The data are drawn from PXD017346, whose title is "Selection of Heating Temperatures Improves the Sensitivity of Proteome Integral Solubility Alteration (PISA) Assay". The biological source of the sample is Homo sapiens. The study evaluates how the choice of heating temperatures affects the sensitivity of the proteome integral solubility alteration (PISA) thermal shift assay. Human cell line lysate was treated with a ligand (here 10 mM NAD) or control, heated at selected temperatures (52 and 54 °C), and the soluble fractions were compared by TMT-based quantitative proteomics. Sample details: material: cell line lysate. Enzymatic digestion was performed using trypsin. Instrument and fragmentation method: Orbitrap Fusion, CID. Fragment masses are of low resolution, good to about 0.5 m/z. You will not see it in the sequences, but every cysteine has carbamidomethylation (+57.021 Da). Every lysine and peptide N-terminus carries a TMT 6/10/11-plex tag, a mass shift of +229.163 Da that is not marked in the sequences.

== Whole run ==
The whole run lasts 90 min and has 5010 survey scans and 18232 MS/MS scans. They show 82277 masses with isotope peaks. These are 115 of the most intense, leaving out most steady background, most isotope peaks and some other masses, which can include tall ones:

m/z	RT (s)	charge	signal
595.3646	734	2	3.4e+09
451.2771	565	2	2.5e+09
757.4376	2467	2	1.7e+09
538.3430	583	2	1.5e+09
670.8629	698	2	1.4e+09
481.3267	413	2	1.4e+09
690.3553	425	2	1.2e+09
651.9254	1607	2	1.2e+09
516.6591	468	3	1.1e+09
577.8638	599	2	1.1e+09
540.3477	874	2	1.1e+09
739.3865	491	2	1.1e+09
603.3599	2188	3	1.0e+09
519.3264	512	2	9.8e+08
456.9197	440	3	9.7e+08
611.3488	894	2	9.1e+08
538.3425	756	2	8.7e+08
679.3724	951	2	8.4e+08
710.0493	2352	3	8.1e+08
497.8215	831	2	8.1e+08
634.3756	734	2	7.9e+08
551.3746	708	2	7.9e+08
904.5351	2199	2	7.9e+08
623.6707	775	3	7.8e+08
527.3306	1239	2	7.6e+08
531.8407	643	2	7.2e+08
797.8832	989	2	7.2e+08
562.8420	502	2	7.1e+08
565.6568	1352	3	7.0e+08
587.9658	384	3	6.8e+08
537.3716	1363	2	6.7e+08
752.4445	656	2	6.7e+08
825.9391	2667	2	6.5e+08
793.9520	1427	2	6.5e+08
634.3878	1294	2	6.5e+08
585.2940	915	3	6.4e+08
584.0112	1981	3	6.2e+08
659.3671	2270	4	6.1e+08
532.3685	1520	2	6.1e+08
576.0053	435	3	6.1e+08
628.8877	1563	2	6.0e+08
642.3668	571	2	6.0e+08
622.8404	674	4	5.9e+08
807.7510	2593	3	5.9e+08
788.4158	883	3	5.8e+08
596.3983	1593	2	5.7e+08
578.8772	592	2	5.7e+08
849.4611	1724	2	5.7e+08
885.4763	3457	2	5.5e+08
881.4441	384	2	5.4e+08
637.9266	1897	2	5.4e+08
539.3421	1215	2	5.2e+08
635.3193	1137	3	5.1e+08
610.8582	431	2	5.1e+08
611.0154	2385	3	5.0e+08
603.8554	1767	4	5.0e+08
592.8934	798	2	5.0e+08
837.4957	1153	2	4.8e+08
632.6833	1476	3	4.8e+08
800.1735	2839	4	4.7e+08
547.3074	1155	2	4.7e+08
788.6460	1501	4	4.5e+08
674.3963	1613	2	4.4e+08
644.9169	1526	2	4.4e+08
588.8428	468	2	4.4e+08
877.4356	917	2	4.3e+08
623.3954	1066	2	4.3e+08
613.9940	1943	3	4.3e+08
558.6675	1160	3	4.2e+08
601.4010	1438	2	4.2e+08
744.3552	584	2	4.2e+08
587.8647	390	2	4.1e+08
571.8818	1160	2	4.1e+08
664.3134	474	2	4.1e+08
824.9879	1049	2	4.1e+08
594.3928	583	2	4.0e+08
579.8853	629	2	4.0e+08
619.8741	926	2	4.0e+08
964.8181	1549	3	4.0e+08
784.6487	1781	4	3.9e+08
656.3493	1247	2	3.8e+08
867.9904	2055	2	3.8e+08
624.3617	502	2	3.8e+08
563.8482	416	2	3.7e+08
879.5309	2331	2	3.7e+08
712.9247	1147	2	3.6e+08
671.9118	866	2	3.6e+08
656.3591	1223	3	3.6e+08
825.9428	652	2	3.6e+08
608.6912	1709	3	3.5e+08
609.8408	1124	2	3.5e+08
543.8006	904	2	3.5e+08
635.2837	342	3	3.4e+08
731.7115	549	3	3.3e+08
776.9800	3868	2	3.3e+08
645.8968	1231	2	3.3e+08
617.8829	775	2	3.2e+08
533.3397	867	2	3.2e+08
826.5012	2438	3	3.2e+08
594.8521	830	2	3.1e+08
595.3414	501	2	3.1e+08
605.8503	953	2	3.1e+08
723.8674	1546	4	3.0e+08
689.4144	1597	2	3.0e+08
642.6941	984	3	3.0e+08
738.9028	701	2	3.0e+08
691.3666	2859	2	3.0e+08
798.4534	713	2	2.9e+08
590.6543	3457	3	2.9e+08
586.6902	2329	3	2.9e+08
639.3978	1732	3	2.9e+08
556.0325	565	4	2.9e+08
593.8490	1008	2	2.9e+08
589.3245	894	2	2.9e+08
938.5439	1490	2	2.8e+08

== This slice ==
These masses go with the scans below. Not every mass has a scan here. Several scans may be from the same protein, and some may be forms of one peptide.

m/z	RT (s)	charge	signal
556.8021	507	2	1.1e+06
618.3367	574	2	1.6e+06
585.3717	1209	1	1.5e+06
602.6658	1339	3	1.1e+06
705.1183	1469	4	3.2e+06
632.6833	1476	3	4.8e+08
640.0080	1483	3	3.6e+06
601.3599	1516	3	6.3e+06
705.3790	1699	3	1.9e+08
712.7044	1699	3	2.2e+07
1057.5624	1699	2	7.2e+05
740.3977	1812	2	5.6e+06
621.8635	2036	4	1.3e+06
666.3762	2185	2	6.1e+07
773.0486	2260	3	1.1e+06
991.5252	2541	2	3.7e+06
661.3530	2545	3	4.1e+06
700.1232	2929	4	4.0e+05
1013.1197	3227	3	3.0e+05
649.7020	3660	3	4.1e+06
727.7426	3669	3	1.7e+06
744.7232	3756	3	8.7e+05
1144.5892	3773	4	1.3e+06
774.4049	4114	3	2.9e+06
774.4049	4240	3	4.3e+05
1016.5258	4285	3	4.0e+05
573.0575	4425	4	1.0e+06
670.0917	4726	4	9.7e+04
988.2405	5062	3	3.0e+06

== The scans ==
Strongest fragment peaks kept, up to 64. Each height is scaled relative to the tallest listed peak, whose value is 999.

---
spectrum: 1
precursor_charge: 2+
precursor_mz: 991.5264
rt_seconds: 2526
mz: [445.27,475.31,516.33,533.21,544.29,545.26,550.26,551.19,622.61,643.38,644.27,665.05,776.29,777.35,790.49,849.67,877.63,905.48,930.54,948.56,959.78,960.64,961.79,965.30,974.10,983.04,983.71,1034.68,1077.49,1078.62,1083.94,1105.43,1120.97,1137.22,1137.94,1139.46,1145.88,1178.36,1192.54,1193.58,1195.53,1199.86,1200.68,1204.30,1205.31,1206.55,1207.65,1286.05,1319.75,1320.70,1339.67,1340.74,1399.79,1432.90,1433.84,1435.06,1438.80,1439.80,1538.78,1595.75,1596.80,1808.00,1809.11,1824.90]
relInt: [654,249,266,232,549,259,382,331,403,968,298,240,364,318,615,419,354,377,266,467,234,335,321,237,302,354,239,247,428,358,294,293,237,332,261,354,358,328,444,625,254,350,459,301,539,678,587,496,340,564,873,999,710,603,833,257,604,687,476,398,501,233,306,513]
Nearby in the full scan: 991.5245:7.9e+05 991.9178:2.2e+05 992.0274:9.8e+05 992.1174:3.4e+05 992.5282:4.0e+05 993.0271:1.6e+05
Plausible peptides: {"SQVVFSAEELIYPDR": "99%"}
Annotated peaks:
mz,ion
445.27,b_2
516.33,a_3
533.21,y_4-NH3
544.29,b_3
545.26,b_3 M+1
550.26,y_4
643.38,b_4
644.27,b_4 M+1
776.29,y_6
790.49,b_5
877.63,b_6
905.48,y_7
930.54,b_7-H2O
948.56,b_7
1034.68,y_8
1077.49,b_8
1078.62,b_8 M+1
1105.43,y_9
1192.54,y_10
1206.55,b_9
1207.65,b_9 M+1
1319.75,b_10
1339.67,y_11
1432.90,b_11
1438.80,y_12
1595.75,b_12
1808.00,b_14
1809.11,b_14 M+1

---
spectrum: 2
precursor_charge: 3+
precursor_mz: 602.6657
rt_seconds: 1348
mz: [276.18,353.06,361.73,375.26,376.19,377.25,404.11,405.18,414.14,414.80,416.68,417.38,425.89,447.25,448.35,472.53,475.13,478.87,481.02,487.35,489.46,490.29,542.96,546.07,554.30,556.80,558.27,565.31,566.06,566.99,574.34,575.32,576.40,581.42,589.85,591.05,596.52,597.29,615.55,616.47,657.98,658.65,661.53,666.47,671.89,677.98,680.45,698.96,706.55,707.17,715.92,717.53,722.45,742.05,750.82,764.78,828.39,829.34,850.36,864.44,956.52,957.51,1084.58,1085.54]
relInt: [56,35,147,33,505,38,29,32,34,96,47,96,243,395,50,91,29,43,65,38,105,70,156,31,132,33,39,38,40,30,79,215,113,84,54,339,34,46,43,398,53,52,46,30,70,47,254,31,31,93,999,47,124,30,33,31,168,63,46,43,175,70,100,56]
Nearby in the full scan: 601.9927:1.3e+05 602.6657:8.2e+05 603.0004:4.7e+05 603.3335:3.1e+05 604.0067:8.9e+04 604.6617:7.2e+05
Plausible peptides: {"LEQDLQQM(+15.99)QAK": "99%"}
Annotated peaks:
mz,ion
361.73,y_4++
376.19,y_1
377.25,y_1 M+1
414.80,b_5++
417.38,y_5-NH3++
425.89,y_5++
447.25,y_2
448.35,y_2 M+1
478.87,b_6++
542.96,b_7++
558.27,y_3-NH3
575.32,y_3
616.47,b_8++
680.45,b_9++
715.92,b_10++
722.45,y_4
828.39,b_5
829.34,b_5 M+1
850.36,y_5
956.52,b_6
957.51,b_6 M+1
1084.58,b_7
1085.54,b_7 M+1

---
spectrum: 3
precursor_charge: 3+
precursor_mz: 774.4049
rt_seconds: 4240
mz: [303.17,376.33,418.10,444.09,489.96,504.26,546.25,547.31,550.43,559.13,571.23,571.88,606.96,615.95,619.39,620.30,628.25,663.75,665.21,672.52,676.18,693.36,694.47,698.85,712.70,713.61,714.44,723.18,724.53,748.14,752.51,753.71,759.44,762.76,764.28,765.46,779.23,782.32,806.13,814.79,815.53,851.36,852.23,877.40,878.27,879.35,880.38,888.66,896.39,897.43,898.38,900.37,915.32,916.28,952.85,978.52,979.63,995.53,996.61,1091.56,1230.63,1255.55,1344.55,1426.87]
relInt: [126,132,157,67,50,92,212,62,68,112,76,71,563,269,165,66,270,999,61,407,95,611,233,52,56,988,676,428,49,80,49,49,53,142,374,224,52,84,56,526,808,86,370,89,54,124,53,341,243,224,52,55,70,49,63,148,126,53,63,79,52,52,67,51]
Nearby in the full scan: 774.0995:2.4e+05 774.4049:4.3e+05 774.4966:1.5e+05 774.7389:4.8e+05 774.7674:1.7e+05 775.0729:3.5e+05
Plausible peptides: {"DVPW(+31.99)GVDSLITLAFQDQR": "85%"}
Annotated peaks:
mz,ion
303.17,y_2
418.10,y_3
489.96,y_8++
546.25,y_4
547.31,y_4 M+1
606.96,b_9-H2O++
615.95,b_9++
672.52,b_10++
693.36,y_5
694.47,y_5 M+1
723.18,b_11++
759.44,b_4
764.28,y_6
765.46,y_6 M+1
782.32,y_14++
814.79,b_13++
877.40,y_7
878.27,y_7 M+1
888.66,b_14++
915.32,b_6
916.28,b_6 M+1
978.52,y_8
1091.56,y_9
1230.63,b_9

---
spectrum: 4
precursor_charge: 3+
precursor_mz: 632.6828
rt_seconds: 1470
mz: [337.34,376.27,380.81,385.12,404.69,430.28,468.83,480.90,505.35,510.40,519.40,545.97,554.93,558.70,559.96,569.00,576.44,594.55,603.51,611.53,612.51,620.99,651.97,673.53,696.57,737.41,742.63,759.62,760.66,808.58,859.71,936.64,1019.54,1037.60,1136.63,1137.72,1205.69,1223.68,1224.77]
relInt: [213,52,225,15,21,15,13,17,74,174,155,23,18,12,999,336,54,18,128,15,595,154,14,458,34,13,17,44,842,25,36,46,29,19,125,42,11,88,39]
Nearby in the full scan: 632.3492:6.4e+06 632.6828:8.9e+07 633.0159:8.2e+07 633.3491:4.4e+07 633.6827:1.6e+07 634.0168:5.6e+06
Plausible peptides: {"LSCFAQTVSPAEK": "99%"}
Annotated peaks:
mz,ion
337.34,y_4++
376.27,y_1
380.81,y_5++
505.35,y_2
510.40,b_7-H2O++
519.40,b_7++
559.96,b_8-H2O++
569.00,b_8++
576.44,y_3
603.51,b_9-H2O++
612.51,b_9++
673.53,y_4
696.57,b_11++
760.66,y_5
808.58,b_5
859.71,y_6
936.64,b_6
1019.54,b_7-H2O
1037.60,b_7
1136.63,b_8
1137.72,b_8 M+1
1223.68,b_9
1224.77,b_9 M+1

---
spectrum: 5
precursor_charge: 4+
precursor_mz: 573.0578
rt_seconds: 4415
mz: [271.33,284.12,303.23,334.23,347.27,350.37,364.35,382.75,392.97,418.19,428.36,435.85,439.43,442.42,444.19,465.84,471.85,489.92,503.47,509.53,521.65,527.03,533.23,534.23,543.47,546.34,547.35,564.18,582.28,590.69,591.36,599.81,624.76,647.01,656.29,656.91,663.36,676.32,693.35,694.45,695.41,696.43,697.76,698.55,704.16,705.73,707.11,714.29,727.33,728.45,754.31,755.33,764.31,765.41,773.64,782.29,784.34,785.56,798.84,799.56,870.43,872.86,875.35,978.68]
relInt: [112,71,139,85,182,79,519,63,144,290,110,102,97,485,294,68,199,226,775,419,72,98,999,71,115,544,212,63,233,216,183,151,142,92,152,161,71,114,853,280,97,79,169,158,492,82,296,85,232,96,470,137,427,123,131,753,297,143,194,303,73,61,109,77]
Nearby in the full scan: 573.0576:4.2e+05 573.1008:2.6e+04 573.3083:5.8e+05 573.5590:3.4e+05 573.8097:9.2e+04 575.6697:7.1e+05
Relative to scan 3, the neutral mass is about 31.99 Da lighter. Recurring here: that scan's y_2, y_3, y_5, y_6, y_8++ and y_14++. Shifted by that mass, divided by the ion's charge: scan 3's b_4 to 727.33, b_9++ to 599.81, b_10++ to 656.29, b_11++ to 707.11, b_13++ to 798.84.
Plausible peptides: {"DVPWGVDSLITLAFQDQR": "99%"}
Annotated peaks:
mz,ion
303.23,y_2
347.27,y_5++
364.35,b_4++
382.75,y_6++
418.19,y_3
439.43,y_7++
444.19,b_2
489.92,y_8++
546.34,y_9++ or y_4
599.81,b_9++
656.29,b_10++
693.35,y_5
694.45,y_5 M+1
704.16,y_12++
707.11,b_11++
727.33,b_4
728.45,b_4 M+1
754.31,b_12-H2O++
764.31,y_6
765.41,y_6 M+1
782.29,y_14++
784.34,b_5
798.84,b_13++

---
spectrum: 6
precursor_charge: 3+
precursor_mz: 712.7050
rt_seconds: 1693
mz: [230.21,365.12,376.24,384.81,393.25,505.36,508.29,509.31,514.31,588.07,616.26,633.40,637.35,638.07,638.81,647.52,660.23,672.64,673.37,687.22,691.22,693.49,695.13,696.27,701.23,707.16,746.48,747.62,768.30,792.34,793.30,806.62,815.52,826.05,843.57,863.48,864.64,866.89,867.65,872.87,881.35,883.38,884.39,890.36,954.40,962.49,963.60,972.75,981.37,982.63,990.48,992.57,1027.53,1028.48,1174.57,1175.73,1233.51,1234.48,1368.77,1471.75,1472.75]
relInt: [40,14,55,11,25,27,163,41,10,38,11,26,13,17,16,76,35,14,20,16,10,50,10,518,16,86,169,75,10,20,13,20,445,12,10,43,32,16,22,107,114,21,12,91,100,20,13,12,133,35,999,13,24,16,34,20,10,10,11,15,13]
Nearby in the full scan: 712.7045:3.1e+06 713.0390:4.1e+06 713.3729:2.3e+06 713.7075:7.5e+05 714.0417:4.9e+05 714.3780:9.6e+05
Plausible peptides: unidentified

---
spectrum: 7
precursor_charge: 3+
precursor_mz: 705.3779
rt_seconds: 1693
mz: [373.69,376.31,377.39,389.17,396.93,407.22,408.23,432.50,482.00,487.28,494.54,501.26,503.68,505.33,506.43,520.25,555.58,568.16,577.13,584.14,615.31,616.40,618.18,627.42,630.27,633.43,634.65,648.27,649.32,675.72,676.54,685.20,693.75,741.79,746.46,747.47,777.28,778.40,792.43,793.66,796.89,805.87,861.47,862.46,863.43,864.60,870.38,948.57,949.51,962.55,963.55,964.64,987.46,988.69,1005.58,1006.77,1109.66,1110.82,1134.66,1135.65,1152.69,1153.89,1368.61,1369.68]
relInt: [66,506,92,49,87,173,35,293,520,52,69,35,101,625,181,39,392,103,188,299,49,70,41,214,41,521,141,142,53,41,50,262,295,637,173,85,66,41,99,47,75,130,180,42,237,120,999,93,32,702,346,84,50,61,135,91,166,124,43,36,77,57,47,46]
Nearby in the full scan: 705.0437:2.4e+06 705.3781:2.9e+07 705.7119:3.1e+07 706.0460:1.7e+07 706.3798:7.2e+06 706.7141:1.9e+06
Plausible peptides: {"YDGQVAVFGSDLQEK": "99%"}
Annotated peaks:
mz,ion
373.69,y_4++
376.31,y_1
377.39,y_1 M+1
396.93,b_5++
432.50,b_6++
482.00,b_7++
487.28,y_2-H2O
503.68,y_7++
505.33,y_2
506.43,y_2 M+1
555.58,b_8++
577.13,y_8++
584.14,b_9++
615.31,y_3-H2O
616.40,y_3-NH3
627.42,b_10++
633.43,y_3
685.20,b_11++
741.79,b_12++
746.46,y_4
747.47,y_4 M+1
792.43,b_5
805.87,b_13++
861.47,y_5
862.46,y_5 M+1
863.43,b_6
864.60,b_6 M+1
870.38,b_14++
948.57,y_6
949.51,y_6 M+1
962.55,b_7
963.55,b_7 M+1
1005.58,y_7
1006.77,y_7 M+1
1109.66,b_8
1110.82,b_8 M+1
1134.66,y_8-H2O
1152.69,y_8
1368.61,b_11
1369.68,b_11 M+1

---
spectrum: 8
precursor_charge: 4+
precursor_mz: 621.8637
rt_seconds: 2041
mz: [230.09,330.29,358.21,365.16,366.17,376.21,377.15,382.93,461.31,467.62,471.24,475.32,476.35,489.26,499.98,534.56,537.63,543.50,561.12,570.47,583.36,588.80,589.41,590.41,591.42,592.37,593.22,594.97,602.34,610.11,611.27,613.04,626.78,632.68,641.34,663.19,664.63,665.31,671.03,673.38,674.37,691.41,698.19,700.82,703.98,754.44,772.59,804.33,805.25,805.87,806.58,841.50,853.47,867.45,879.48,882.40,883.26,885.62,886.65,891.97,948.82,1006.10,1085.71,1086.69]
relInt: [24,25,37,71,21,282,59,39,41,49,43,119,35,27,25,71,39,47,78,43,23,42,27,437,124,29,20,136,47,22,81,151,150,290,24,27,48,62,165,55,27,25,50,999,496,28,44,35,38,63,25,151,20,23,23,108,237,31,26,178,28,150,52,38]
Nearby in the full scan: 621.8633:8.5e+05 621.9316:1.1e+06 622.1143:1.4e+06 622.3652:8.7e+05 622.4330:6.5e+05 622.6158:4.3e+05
Plausible peptides: {"TFNATDYKPIATIDVK": "99%"}
Annotated peaks:
mz,ion
376.21,y_1
377.15,y_1 M+1
475.32,y_2
476.35,y_2 M+1
543.50,y_8++
590.41,y_3
591.42,y_3 M+1
700.82,b_8++
879.48,b_6
882.40,b_12-H2O++
891.97,b_12++
1085.71,y_8
1086.69,y_8 M+1

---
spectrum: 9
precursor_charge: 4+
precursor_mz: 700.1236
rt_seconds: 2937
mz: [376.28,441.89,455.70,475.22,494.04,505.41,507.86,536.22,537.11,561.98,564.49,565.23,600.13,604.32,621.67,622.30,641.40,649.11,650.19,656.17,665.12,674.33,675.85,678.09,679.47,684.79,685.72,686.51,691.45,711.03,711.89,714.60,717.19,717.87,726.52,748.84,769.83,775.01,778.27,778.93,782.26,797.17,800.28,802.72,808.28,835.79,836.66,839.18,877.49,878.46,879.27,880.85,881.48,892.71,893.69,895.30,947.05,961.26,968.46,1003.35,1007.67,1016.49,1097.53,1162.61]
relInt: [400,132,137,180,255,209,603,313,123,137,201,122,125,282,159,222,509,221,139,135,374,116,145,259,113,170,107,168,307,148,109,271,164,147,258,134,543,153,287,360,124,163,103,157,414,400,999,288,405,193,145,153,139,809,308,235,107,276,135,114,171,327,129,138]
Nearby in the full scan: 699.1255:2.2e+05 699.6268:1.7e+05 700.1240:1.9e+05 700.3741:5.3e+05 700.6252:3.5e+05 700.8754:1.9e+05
Plausible peptides: unassigned

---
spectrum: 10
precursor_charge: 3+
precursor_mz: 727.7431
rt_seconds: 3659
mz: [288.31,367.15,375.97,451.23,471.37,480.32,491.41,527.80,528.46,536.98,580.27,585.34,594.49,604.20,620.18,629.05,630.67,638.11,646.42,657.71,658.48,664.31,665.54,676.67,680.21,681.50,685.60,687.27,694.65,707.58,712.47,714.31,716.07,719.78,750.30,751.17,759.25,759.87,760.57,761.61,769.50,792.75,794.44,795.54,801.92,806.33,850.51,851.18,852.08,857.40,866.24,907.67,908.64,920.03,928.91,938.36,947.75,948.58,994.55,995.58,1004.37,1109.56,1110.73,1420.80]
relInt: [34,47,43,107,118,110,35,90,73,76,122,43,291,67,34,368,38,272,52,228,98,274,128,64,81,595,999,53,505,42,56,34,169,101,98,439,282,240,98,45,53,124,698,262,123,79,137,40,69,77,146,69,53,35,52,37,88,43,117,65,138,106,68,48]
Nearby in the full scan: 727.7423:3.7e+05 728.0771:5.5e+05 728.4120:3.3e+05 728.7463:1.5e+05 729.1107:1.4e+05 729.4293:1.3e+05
Plausible peptides: {"HLPSPPTLDSIITEYLR": "99%"}
Annotated peaks:
mz,ion
288.31,y_2
367.15,b_1
451.23,y_3
480.32,b_2
527.80,b_8-H2O++
536.98,b_8++
580.27,y_4
585.34,b_9-H2O++
594.49,b_9++
629.05,b_10-H2O++
638.11,b_10++
646.42,b_4-H2O
664.31,b_4 or y_5-NH3
681.50,y_5
685.60,b_11-H2O++
694.65,b_11++
751.17,b_12++
759.25,y_13++
794.44,y_6
795.54,y_6 M+1
801.92,b_13++
866.24,b_14++
907.67,y_7
947.75,b_15++
994.55,y_8
995.58,y_8 M+1
1004.37,b_16++
1109.56,y_9
1110.73,y_9 M+1
1420.80,y_12

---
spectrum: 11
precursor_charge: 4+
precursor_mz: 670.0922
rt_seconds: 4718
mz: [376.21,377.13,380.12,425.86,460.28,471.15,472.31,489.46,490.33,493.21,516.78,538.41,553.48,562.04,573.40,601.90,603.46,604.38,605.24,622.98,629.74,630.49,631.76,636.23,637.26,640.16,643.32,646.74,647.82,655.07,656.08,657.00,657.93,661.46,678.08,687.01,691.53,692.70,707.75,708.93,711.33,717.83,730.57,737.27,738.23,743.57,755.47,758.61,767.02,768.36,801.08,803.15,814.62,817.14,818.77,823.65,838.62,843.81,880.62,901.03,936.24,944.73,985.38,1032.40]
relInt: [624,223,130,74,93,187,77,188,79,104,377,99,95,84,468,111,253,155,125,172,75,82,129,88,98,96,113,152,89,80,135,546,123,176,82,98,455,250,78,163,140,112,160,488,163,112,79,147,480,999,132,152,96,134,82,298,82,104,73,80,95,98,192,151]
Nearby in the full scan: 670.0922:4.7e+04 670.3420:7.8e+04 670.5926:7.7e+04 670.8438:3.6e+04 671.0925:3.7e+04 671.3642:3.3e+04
Plausible peptides: {"LQQCCILFDFMDSVSDLK": "99%"}
Annotated peaks:
mz,ion
376.21,y_1
377.13,y_1 M+1
471.15,b_2
489.46,y_2
490.33,y_2 M+1
516.78,b_6++
573.40,b_7++
691.53,y_4
692.70,y_4 M+1
767.02,y_11++
823.65,y_12++
901.03,b_12++
944.73,b_13++
1032.40,b_6

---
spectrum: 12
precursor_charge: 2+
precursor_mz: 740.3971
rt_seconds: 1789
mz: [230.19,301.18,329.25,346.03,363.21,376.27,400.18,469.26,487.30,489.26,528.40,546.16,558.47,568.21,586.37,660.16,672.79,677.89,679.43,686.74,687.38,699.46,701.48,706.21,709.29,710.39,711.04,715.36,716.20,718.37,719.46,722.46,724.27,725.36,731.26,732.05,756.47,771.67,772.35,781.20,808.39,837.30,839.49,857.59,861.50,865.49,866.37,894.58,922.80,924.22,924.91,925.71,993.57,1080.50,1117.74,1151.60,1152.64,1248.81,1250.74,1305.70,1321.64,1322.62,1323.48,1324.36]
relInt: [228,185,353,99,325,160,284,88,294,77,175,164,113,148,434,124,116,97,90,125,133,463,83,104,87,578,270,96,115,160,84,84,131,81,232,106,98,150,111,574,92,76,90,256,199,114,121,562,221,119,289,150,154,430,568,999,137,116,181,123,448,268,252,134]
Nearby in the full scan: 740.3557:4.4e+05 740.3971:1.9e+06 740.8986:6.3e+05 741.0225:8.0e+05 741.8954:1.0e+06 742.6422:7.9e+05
Plausible peptides: {"VASVLGTMEMGR": "99%"}
Annotated peaks:
mz,ion
301.18,a_1
329.25,b_1
363.21,y_3
400.18,b_2
469.26,b_3-H2O
487.30,b_3
558.47,a_4
586.37,b_4
699.46,b_5
724.27,y_6
731.26,prec-H2O++
756.47,b_6
781.20,y_7
839.49,b_7-H2O
857.59,b_7
894.58,y_8
993.57,y_9
1080.50,y_10
1117.74,b_9
1151.60,y_11
1152.64,y_11 M+1
1248.81,b_10
1305.70,b_11

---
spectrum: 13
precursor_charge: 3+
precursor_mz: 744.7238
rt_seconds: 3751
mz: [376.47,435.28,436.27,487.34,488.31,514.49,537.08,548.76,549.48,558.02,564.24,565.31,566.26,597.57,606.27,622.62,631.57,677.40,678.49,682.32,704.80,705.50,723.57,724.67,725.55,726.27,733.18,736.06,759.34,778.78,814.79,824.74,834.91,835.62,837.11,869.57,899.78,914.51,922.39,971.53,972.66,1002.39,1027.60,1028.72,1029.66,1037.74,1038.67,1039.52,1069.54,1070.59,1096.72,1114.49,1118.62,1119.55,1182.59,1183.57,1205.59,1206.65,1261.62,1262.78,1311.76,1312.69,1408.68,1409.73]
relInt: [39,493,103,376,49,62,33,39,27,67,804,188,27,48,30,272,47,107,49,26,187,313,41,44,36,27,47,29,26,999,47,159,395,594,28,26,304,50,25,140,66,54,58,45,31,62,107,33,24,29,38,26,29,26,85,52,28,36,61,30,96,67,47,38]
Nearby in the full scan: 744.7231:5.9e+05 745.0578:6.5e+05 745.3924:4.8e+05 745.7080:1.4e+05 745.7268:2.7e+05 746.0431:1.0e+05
Plausible peptides: {"TGVPGGSEISFFFLEPYR": "99%"}
Annotated peaks:
mz,ion
435.28,y_3
436.27,y_3 M+1
487.34,b_3
488.31,b_3 M+1
514.49,b_9++
558.02,b_10++
564.24,y_4
565.31,y_4 M+1
622.62,b_11-H2O++
677.40,y_5
678.49,y_5 M+1
704.80,b_12++
778.78,b_13++
824.74,y_14++
834.91,b_14++
899.78,b_15++
914.51,b_8
971.53,y_7
972.66,y_7 M+1
1027.60,b_9
1028.72,b_9 M+1
1118.62,y_8
1119.55,y_8 M+1
1205.59,y_9
1261.62,b_11
1262.78,b_11 M+1
1408.68,b_12
1409.73,b_12 M+1

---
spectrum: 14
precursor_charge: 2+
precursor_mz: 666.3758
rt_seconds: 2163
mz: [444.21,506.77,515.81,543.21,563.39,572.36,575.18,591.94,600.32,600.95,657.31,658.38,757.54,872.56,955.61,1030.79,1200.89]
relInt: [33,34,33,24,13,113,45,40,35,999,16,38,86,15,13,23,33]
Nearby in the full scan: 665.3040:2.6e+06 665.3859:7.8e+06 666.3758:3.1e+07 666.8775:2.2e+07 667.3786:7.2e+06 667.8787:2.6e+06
Plausible peptides: unknown

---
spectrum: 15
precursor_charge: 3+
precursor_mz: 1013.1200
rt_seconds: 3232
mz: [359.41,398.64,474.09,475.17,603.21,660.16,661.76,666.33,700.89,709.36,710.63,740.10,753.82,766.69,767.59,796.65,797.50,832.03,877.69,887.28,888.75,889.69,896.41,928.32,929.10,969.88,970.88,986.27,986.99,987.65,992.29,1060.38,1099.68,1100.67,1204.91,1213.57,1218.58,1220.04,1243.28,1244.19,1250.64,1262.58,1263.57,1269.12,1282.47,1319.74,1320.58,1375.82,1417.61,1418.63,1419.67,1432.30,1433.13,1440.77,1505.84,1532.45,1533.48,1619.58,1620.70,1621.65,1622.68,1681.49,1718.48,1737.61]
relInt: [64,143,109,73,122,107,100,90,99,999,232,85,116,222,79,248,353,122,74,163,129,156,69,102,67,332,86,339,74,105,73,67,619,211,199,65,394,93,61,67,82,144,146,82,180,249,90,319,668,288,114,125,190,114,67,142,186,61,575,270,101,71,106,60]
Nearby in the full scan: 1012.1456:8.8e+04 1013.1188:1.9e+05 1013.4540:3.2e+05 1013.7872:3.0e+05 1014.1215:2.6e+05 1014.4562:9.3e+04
Plausible peptides: {"YGYNCVIYGWDPTCMMGHEWIR": "99%"}
Annotated peaks:
mz,ion
474.09,y_3
603.21,y_4
709.36,y_11++
766.69,y_12++
797.50,y_6
887.28,b_5
888.75,y_14++
928.32,y_7
969.88,y_15++
986.27,b_6
1099.68,b_7
1100.67,b_7 M+1
1262.58,b_8
1282.47,b_19++
1319.74,b_9
1375.82,b_20++
1417.61,y_11
1418.63,y_11 M+1
1432.30,b_21++
1505.84,b_10
1532.45,y_12
1620.70,b_11
1621.65,b_11 M+1
1718.48,y_13

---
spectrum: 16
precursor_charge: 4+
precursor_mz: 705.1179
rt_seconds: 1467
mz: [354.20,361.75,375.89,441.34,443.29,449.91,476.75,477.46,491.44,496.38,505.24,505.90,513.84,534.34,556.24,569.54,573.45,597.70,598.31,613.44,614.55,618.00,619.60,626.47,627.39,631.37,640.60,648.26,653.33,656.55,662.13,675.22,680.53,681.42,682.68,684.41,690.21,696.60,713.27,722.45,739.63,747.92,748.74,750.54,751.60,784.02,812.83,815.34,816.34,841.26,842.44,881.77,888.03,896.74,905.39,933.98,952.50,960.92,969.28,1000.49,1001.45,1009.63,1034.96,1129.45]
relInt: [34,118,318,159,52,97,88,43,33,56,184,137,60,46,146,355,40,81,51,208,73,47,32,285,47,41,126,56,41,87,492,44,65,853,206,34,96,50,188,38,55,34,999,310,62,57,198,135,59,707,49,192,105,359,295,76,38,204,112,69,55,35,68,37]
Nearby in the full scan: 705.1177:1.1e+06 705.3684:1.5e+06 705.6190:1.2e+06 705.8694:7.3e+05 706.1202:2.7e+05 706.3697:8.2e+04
Plausible peptides: {"NVLGHMQQGGAPSPFDRN(+0.98)FGTK": "95%"}
Annotated peaks:
mz,ion
375.89,b_5++
441.34,b_6++
443.29,b_2
476.75,y_6++
477.46,y_2
505.24,b_7++
556.24,b_3
569.54,b_8++
597.70,b_9++ or y_15-H2O+++
613.44,b_4
614.55,b_4 M+1
626.47,b_10++
656.55,y_9++
662.13,b_11++
681.42,y_4
690.21,y_17+++
713.27,b_18+++
748.74,y_11++
750.54,b_5
751.60,b_5 M+1
784.02,y_12++
812.83,y_13++
841.26,y_14++
905.39,y_15++
952.50,y_6
969.28,y_16++
1009.63,b_7

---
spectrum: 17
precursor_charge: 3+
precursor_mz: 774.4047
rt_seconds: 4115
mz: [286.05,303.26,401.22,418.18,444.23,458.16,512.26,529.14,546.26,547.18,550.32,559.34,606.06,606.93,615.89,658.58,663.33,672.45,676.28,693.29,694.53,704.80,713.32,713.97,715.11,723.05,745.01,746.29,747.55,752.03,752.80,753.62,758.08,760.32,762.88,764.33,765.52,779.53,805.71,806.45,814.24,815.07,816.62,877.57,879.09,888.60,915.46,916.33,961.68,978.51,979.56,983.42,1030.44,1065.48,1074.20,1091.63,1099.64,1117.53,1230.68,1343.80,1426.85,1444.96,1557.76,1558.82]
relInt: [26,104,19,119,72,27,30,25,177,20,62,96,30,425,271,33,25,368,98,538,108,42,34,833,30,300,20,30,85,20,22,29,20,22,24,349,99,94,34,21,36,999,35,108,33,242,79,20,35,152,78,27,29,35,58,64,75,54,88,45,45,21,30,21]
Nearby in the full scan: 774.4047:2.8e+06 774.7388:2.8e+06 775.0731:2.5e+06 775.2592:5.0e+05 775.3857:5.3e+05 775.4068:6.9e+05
Same precursor as scan 3, but 2 min earlier. The peaks in common include scan 3's y_2, y_3, y_4, y_5, y_6, y_7, y_8 and y_9.
Plausible peptides: {"DVPW(+31.99)GVDSLITLAFQDQR": "85%"}
Annotated peaks:
mz,ion
286.05,y_2-NH3
303.26,y_2
418.18,y_3
444.23,b_2
529.14,y_4-NH3
546.26,y_4
547.18,y_4 M+1
559.34,b_8++
606.93,b_9-H2O++
615.89,b_9++
663.33,b_10-H2O++
672.45,b_10++
676.28,y_5-NH3
693.29,y_5
713.97,b_11-H2O++
723.05,b_11++
746.29,y_6-H2O
753.62,y_13++
764.33,y_6
765.52,y_6 M+1
779.53,b_12++
815.07,b_13++
877.57,y_7
888.60,b_14++
915.46,b_6
916.33,b_6 M+1
978.51,y_8
979.56,y_8 M+1
1030.44,b_7
1074.20,b_17++
1091.63,y_9
1117.53,b_8
1230.68,b_9
1343.80,b_10
1557.76,b_12
1558.82,b_12 M+1

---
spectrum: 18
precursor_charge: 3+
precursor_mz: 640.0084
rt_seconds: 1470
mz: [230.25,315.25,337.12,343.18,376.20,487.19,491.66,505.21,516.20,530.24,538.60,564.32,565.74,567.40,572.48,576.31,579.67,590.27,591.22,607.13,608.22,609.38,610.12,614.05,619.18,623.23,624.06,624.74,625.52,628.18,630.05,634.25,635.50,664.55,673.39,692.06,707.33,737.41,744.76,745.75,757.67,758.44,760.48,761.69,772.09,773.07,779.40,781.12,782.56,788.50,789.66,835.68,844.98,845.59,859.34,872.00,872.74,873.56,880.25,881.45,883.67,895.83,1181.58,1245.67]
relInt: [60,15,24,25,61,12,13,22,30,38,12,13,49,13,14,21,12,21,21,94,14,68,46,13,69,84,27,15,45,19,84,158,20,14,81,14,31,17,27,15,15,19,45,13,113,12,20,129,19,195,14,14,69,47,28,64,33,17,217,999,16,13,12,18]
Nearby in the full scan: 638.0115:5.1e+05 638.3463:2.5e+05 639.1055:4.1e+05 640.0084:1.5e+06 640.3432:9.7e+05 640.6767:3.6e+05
Plausible peptides: unidentified

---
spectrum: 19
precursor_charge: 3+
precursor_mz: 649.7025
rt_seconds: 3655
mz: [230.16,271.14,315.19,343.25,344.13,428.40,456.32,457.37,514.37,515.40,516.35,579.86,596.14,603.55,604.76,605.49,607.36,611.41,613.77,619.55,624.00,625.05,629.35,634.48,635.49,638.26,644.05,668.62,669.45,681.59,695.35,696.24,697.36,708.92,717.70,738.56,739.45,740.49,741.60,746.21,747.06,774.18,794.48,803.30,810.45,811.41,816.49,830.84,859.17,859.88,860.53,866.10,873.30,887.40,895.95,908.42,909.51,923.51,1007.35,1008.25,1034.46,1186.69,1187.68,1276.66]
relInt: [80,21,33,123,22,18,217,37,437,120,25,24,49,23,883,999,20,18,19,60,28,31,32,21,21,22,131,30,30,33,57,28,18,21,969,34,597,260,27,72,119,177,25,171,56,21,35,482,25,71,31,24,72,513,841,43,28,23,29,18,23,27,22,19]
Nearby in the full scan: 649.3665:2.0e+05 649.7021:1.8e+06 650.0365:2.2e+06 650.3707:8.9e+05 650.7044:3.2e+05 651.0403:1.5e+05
Plausible peptides: {"LLPADALVNCDLLLR + a sodium ion in place of a proton (+21.982 Da) (site open)": "90%"}
Annotated peaks:
mz,ion
271.14,y_2-NH3
315.19,a_1
343.25,b_1
456.32,b_2
457.37,b_2 M+1
514.37,y_4
515.40,y_4 M+1
604.76,y_10++
644.05,prec-H2O+++
717.70,b_11++
739.45,b_5
740.49,b_5 M+1
774.18,b_12++
803.30,y_14++
810.45,b_6
830.84,b_13++
887.40,b_14++
908.42,y_7-NH3
909.51,y_7-NH3 M+1
923.51,b_7

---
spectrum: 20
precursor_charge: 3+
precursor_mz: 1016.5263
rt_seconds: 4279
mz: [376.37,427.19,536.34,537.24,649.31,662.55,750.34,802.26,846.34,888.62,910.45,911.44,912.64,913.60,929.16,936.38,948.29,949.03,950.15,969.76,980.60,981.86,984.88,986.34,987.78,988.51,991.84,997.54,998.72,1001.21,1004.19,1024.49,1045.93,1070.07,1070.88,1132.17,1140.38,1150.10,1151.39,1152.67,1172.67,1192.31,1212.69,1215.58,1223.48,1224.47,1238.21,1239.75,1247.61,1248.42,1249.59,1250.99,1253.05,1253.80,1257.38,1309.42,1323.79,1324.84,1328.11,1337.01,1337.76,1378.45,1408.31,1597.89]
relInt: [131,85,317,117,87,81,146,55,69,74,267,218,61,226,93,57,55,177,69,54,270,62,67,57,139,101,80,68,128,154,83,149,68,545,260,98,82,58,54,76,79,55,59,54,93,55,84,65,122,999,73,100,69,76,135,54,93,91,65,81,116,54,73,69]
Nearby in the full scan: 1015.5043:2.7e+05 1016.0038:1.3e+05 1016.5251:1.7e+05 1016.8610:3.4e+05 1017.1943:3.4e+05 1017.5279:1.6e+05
Plausible peptides: {"FVELGLSNYASWEVAEICTLCK": "90%"}
Annotated peaks:
mz,ion
376.37,y_1
536.34,y_2
537.24,y_2 M+1
649.31,y_3
750.34,y_4
888.62,b_6
910.45,y_5
1004.19,b_16-H2O++
1152.67,y_7
1223.48,y_8
1224.47,y_8 M+1
1247.61,b_20-H2O++
1323.79,b_10
1324.84,b_10 M+1
1337.01,b_21++

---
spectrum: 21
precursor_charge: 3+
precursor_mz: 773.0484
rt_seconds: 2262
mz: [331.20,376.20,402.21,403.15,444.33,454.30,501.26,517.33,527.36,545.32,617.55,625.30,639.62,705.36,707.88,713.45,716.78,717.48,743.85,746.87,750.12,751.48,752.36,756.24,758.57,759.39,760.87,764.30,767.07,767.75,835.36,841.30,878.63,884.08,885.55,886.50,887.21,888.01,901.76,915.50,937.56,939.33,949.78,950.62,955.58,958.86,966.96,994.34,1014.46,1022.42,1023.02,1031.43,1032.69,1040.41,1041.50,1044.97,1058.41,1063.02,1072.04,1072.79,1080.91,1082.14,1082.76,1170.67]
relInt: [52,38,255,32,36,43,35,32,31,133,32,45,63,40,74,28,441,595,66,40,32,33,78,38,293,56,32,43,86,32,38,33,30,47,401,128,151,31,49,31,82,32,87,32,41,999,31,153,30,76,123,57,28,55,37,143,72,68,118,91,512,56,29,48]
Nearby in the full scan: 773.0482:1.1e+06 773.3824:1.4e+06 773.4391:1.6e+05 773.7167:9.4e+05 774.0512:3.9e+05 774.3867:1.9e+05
Plausible peptides: {"TLTPAGDLQETFSGMDQVR plus a sodium ion in place of a proton (+21.982 Da), site not determined": "90%"}
Annotated peaks:
mz,ion
331.20,b_1
402.21,y_3
403.15,y_3 M+1
444.33,b_2
527.36,b_3-H2O
545.32,b_3
705.36,y_6
713.45,b_5
716.78,y_12++
767.07,prec-H2O+++
885.55,b_7
886.50,b_7 M+1
887.21,y_16++
937.56,y_17++
939.33,y_8
949.78,b_16-H2O++
958.86,b_16++
994.34,y_18++
1040.41,y_9
1041.50,y_9 M+1
1072.04,b_18++

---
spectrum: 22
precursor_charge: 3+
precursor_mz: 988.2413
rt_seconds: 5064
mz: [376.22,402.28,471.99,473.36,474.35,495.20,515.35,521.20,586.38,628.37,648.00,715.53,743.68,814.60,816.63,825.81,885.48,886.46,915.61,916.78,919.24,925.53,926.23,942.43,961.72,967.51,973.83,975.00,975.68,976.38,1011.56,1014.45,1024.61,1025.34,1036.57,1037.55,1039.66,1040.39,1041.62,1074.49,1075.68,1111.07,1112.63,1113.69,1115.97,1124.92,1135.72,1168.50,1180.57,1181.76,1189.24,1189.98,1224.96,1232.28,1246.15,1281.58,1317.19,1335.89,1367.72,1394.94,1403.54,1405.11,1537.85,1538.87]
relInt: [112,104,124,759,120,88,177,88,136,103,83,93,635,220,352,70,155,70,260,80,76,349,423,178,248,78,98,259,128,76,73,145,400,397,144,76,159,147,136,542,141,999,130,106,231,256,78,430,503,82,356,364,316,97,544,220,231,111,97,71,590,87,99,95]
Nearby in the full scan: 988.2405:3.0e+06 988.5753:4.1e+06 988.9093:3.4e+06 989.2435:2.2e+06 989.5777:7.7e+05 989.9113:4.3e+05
Plausible peptides: unknown

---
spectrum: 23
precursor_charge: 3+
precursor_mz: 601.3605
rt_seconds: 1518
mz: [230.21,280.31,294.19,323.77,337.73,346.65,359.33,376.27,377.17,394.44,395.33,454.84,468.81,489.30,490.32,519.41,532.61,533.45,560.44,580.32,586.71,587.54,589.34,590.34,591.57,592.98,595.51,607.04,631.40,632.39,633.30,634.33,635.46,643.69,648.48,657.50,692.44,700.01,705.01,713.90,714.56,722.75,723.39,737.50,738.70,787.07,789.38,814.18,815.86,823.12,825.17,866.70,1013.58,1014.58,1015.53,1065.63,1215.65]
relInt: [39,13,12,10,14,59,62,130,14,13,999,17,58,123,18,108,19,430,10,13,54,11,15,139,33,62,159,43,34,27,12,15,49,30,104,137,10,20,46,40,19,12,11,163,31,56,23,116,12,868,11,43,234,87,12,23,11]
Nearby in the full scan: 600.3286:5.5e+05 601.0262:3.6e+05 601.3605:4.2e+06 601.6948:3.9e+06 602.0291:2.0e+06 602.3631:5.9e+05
Plausible peptides: {"KSDFEFTLK": "99%"}
Annotated peaks:
mz,ion
359.33,y_1-NH3
376.27,y_1
377.17,y_1 M+1
395.33,b_3++
468.81,b_4++
489.30,y_2
490.32,y_2 M+1
533.45,b_5++
590.34,y_3
595.51,prec-H2O+++
607.04,b_6++
648.48,b_7-H2O++
657.50,b_7++
705.01,b_8-H2O++
713.90,b_8++
737.50,y_4
789.38,b_3
866.70,y_5
1013.58,y_6
1014.58,y_6 M+1
1065.63,b_5
1215.65,y_8

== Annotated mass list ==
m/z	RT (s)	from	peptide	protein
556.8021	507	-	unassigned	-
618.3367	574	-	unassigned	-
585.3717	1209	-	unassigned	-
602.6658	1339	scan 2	LEQDLQQM(+15.99)QAK	TPR
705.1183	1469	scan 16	NVLGHMQQGGAPSPFDRN(+0.98)FGTK	PFKP
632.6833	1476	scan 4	LSCFAQTVSPAEK	FSCN1
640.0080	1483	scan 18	unassigned	-
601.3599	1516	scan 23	KSDFEFTLK	KIF4A (or a close relative)
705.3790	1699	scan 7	YDGQVAVFGSDLQEK	UBA1
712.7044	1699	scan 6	unassigned	-
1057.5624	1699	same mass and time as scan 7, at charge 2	YDGQVAVFGSDLQEK	UBA1
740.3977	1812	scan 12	VASVLGTMEMGR	AKR7A2
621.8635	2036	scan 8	TFNATDYKPIATIDVK	DCAF1
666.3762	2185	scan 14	unassigned	-
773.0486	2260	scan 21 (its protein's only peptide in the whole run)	TLTPAGDLQETFSGMDQVR and a sodium ion in place of a proton (+21.982 Da), position not fixed by the fragments	PITRM1 (rests on one peptide)
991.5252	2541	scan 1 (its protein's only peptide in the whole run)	SQVVFSAEELIYPDR	PLOD1 (rests on one peptide)
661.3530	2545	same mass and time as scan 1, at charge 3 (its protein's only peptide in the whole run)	SQVVFSAEELIYPDR	PLOD1 (rests on one peptide)
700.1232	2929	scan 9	unassigned	-
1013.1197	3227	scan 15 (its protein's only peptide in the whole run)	YGYNCVIYGWDPTCMMGHEWIR	FBXO21 (rests on one peptide)
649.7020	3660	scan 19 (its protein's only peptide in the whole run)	LLPADALVNCDLLLR plus a sodium ion in place of a proton (+21.982 Da), site not determined	TBC1D4 (rests on one peptide)
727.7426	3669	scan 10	HLPSPPTLDSIITEYLR	DCAF1
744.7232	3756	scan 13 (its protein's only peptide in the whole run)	TGVPGGSEISFFFLEPYR	MEGF8 (rests on one peptide)
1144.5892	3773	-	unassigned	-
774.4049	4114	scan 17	DVPW(+31.99)GVDSLITLAFQDQR	FSCN1
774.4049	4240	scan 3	DVPW(+31.99)GVDSLITLAFQDQR	FSCN1
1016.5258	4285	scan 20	FVELGLSNYASWEVAEICTLCK	AKR7A2
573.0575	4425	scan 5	DVPWGVDSLITLAFQDQR	FSCN1
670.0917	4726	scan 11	LQQCCILFDFMDSVSDLK	PPP2R5A
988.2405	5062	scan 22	unassigned	-

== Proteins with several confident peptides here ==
- Scans 3, 4, 5 and 17: 2 peptides of Fascin (FSCN1, Q16658). These scans cover residues 119-131 and 168-185 of its 493 residues.
- Scans 8 and 10: 2 peptides of DDB1- and CUL4-associated factor 1 (DCAF1, Q9Y4B6). These scans cover residues 997-1013 and 1336-1351 of its 1507 residues.
- Scans 12 and 20: 2 peptides of Aflatoxin B1 aldehyde reductase member 2 (AKR7A2, O43488). These scans cover residues 38-49 and 165-186 of its 359 residues.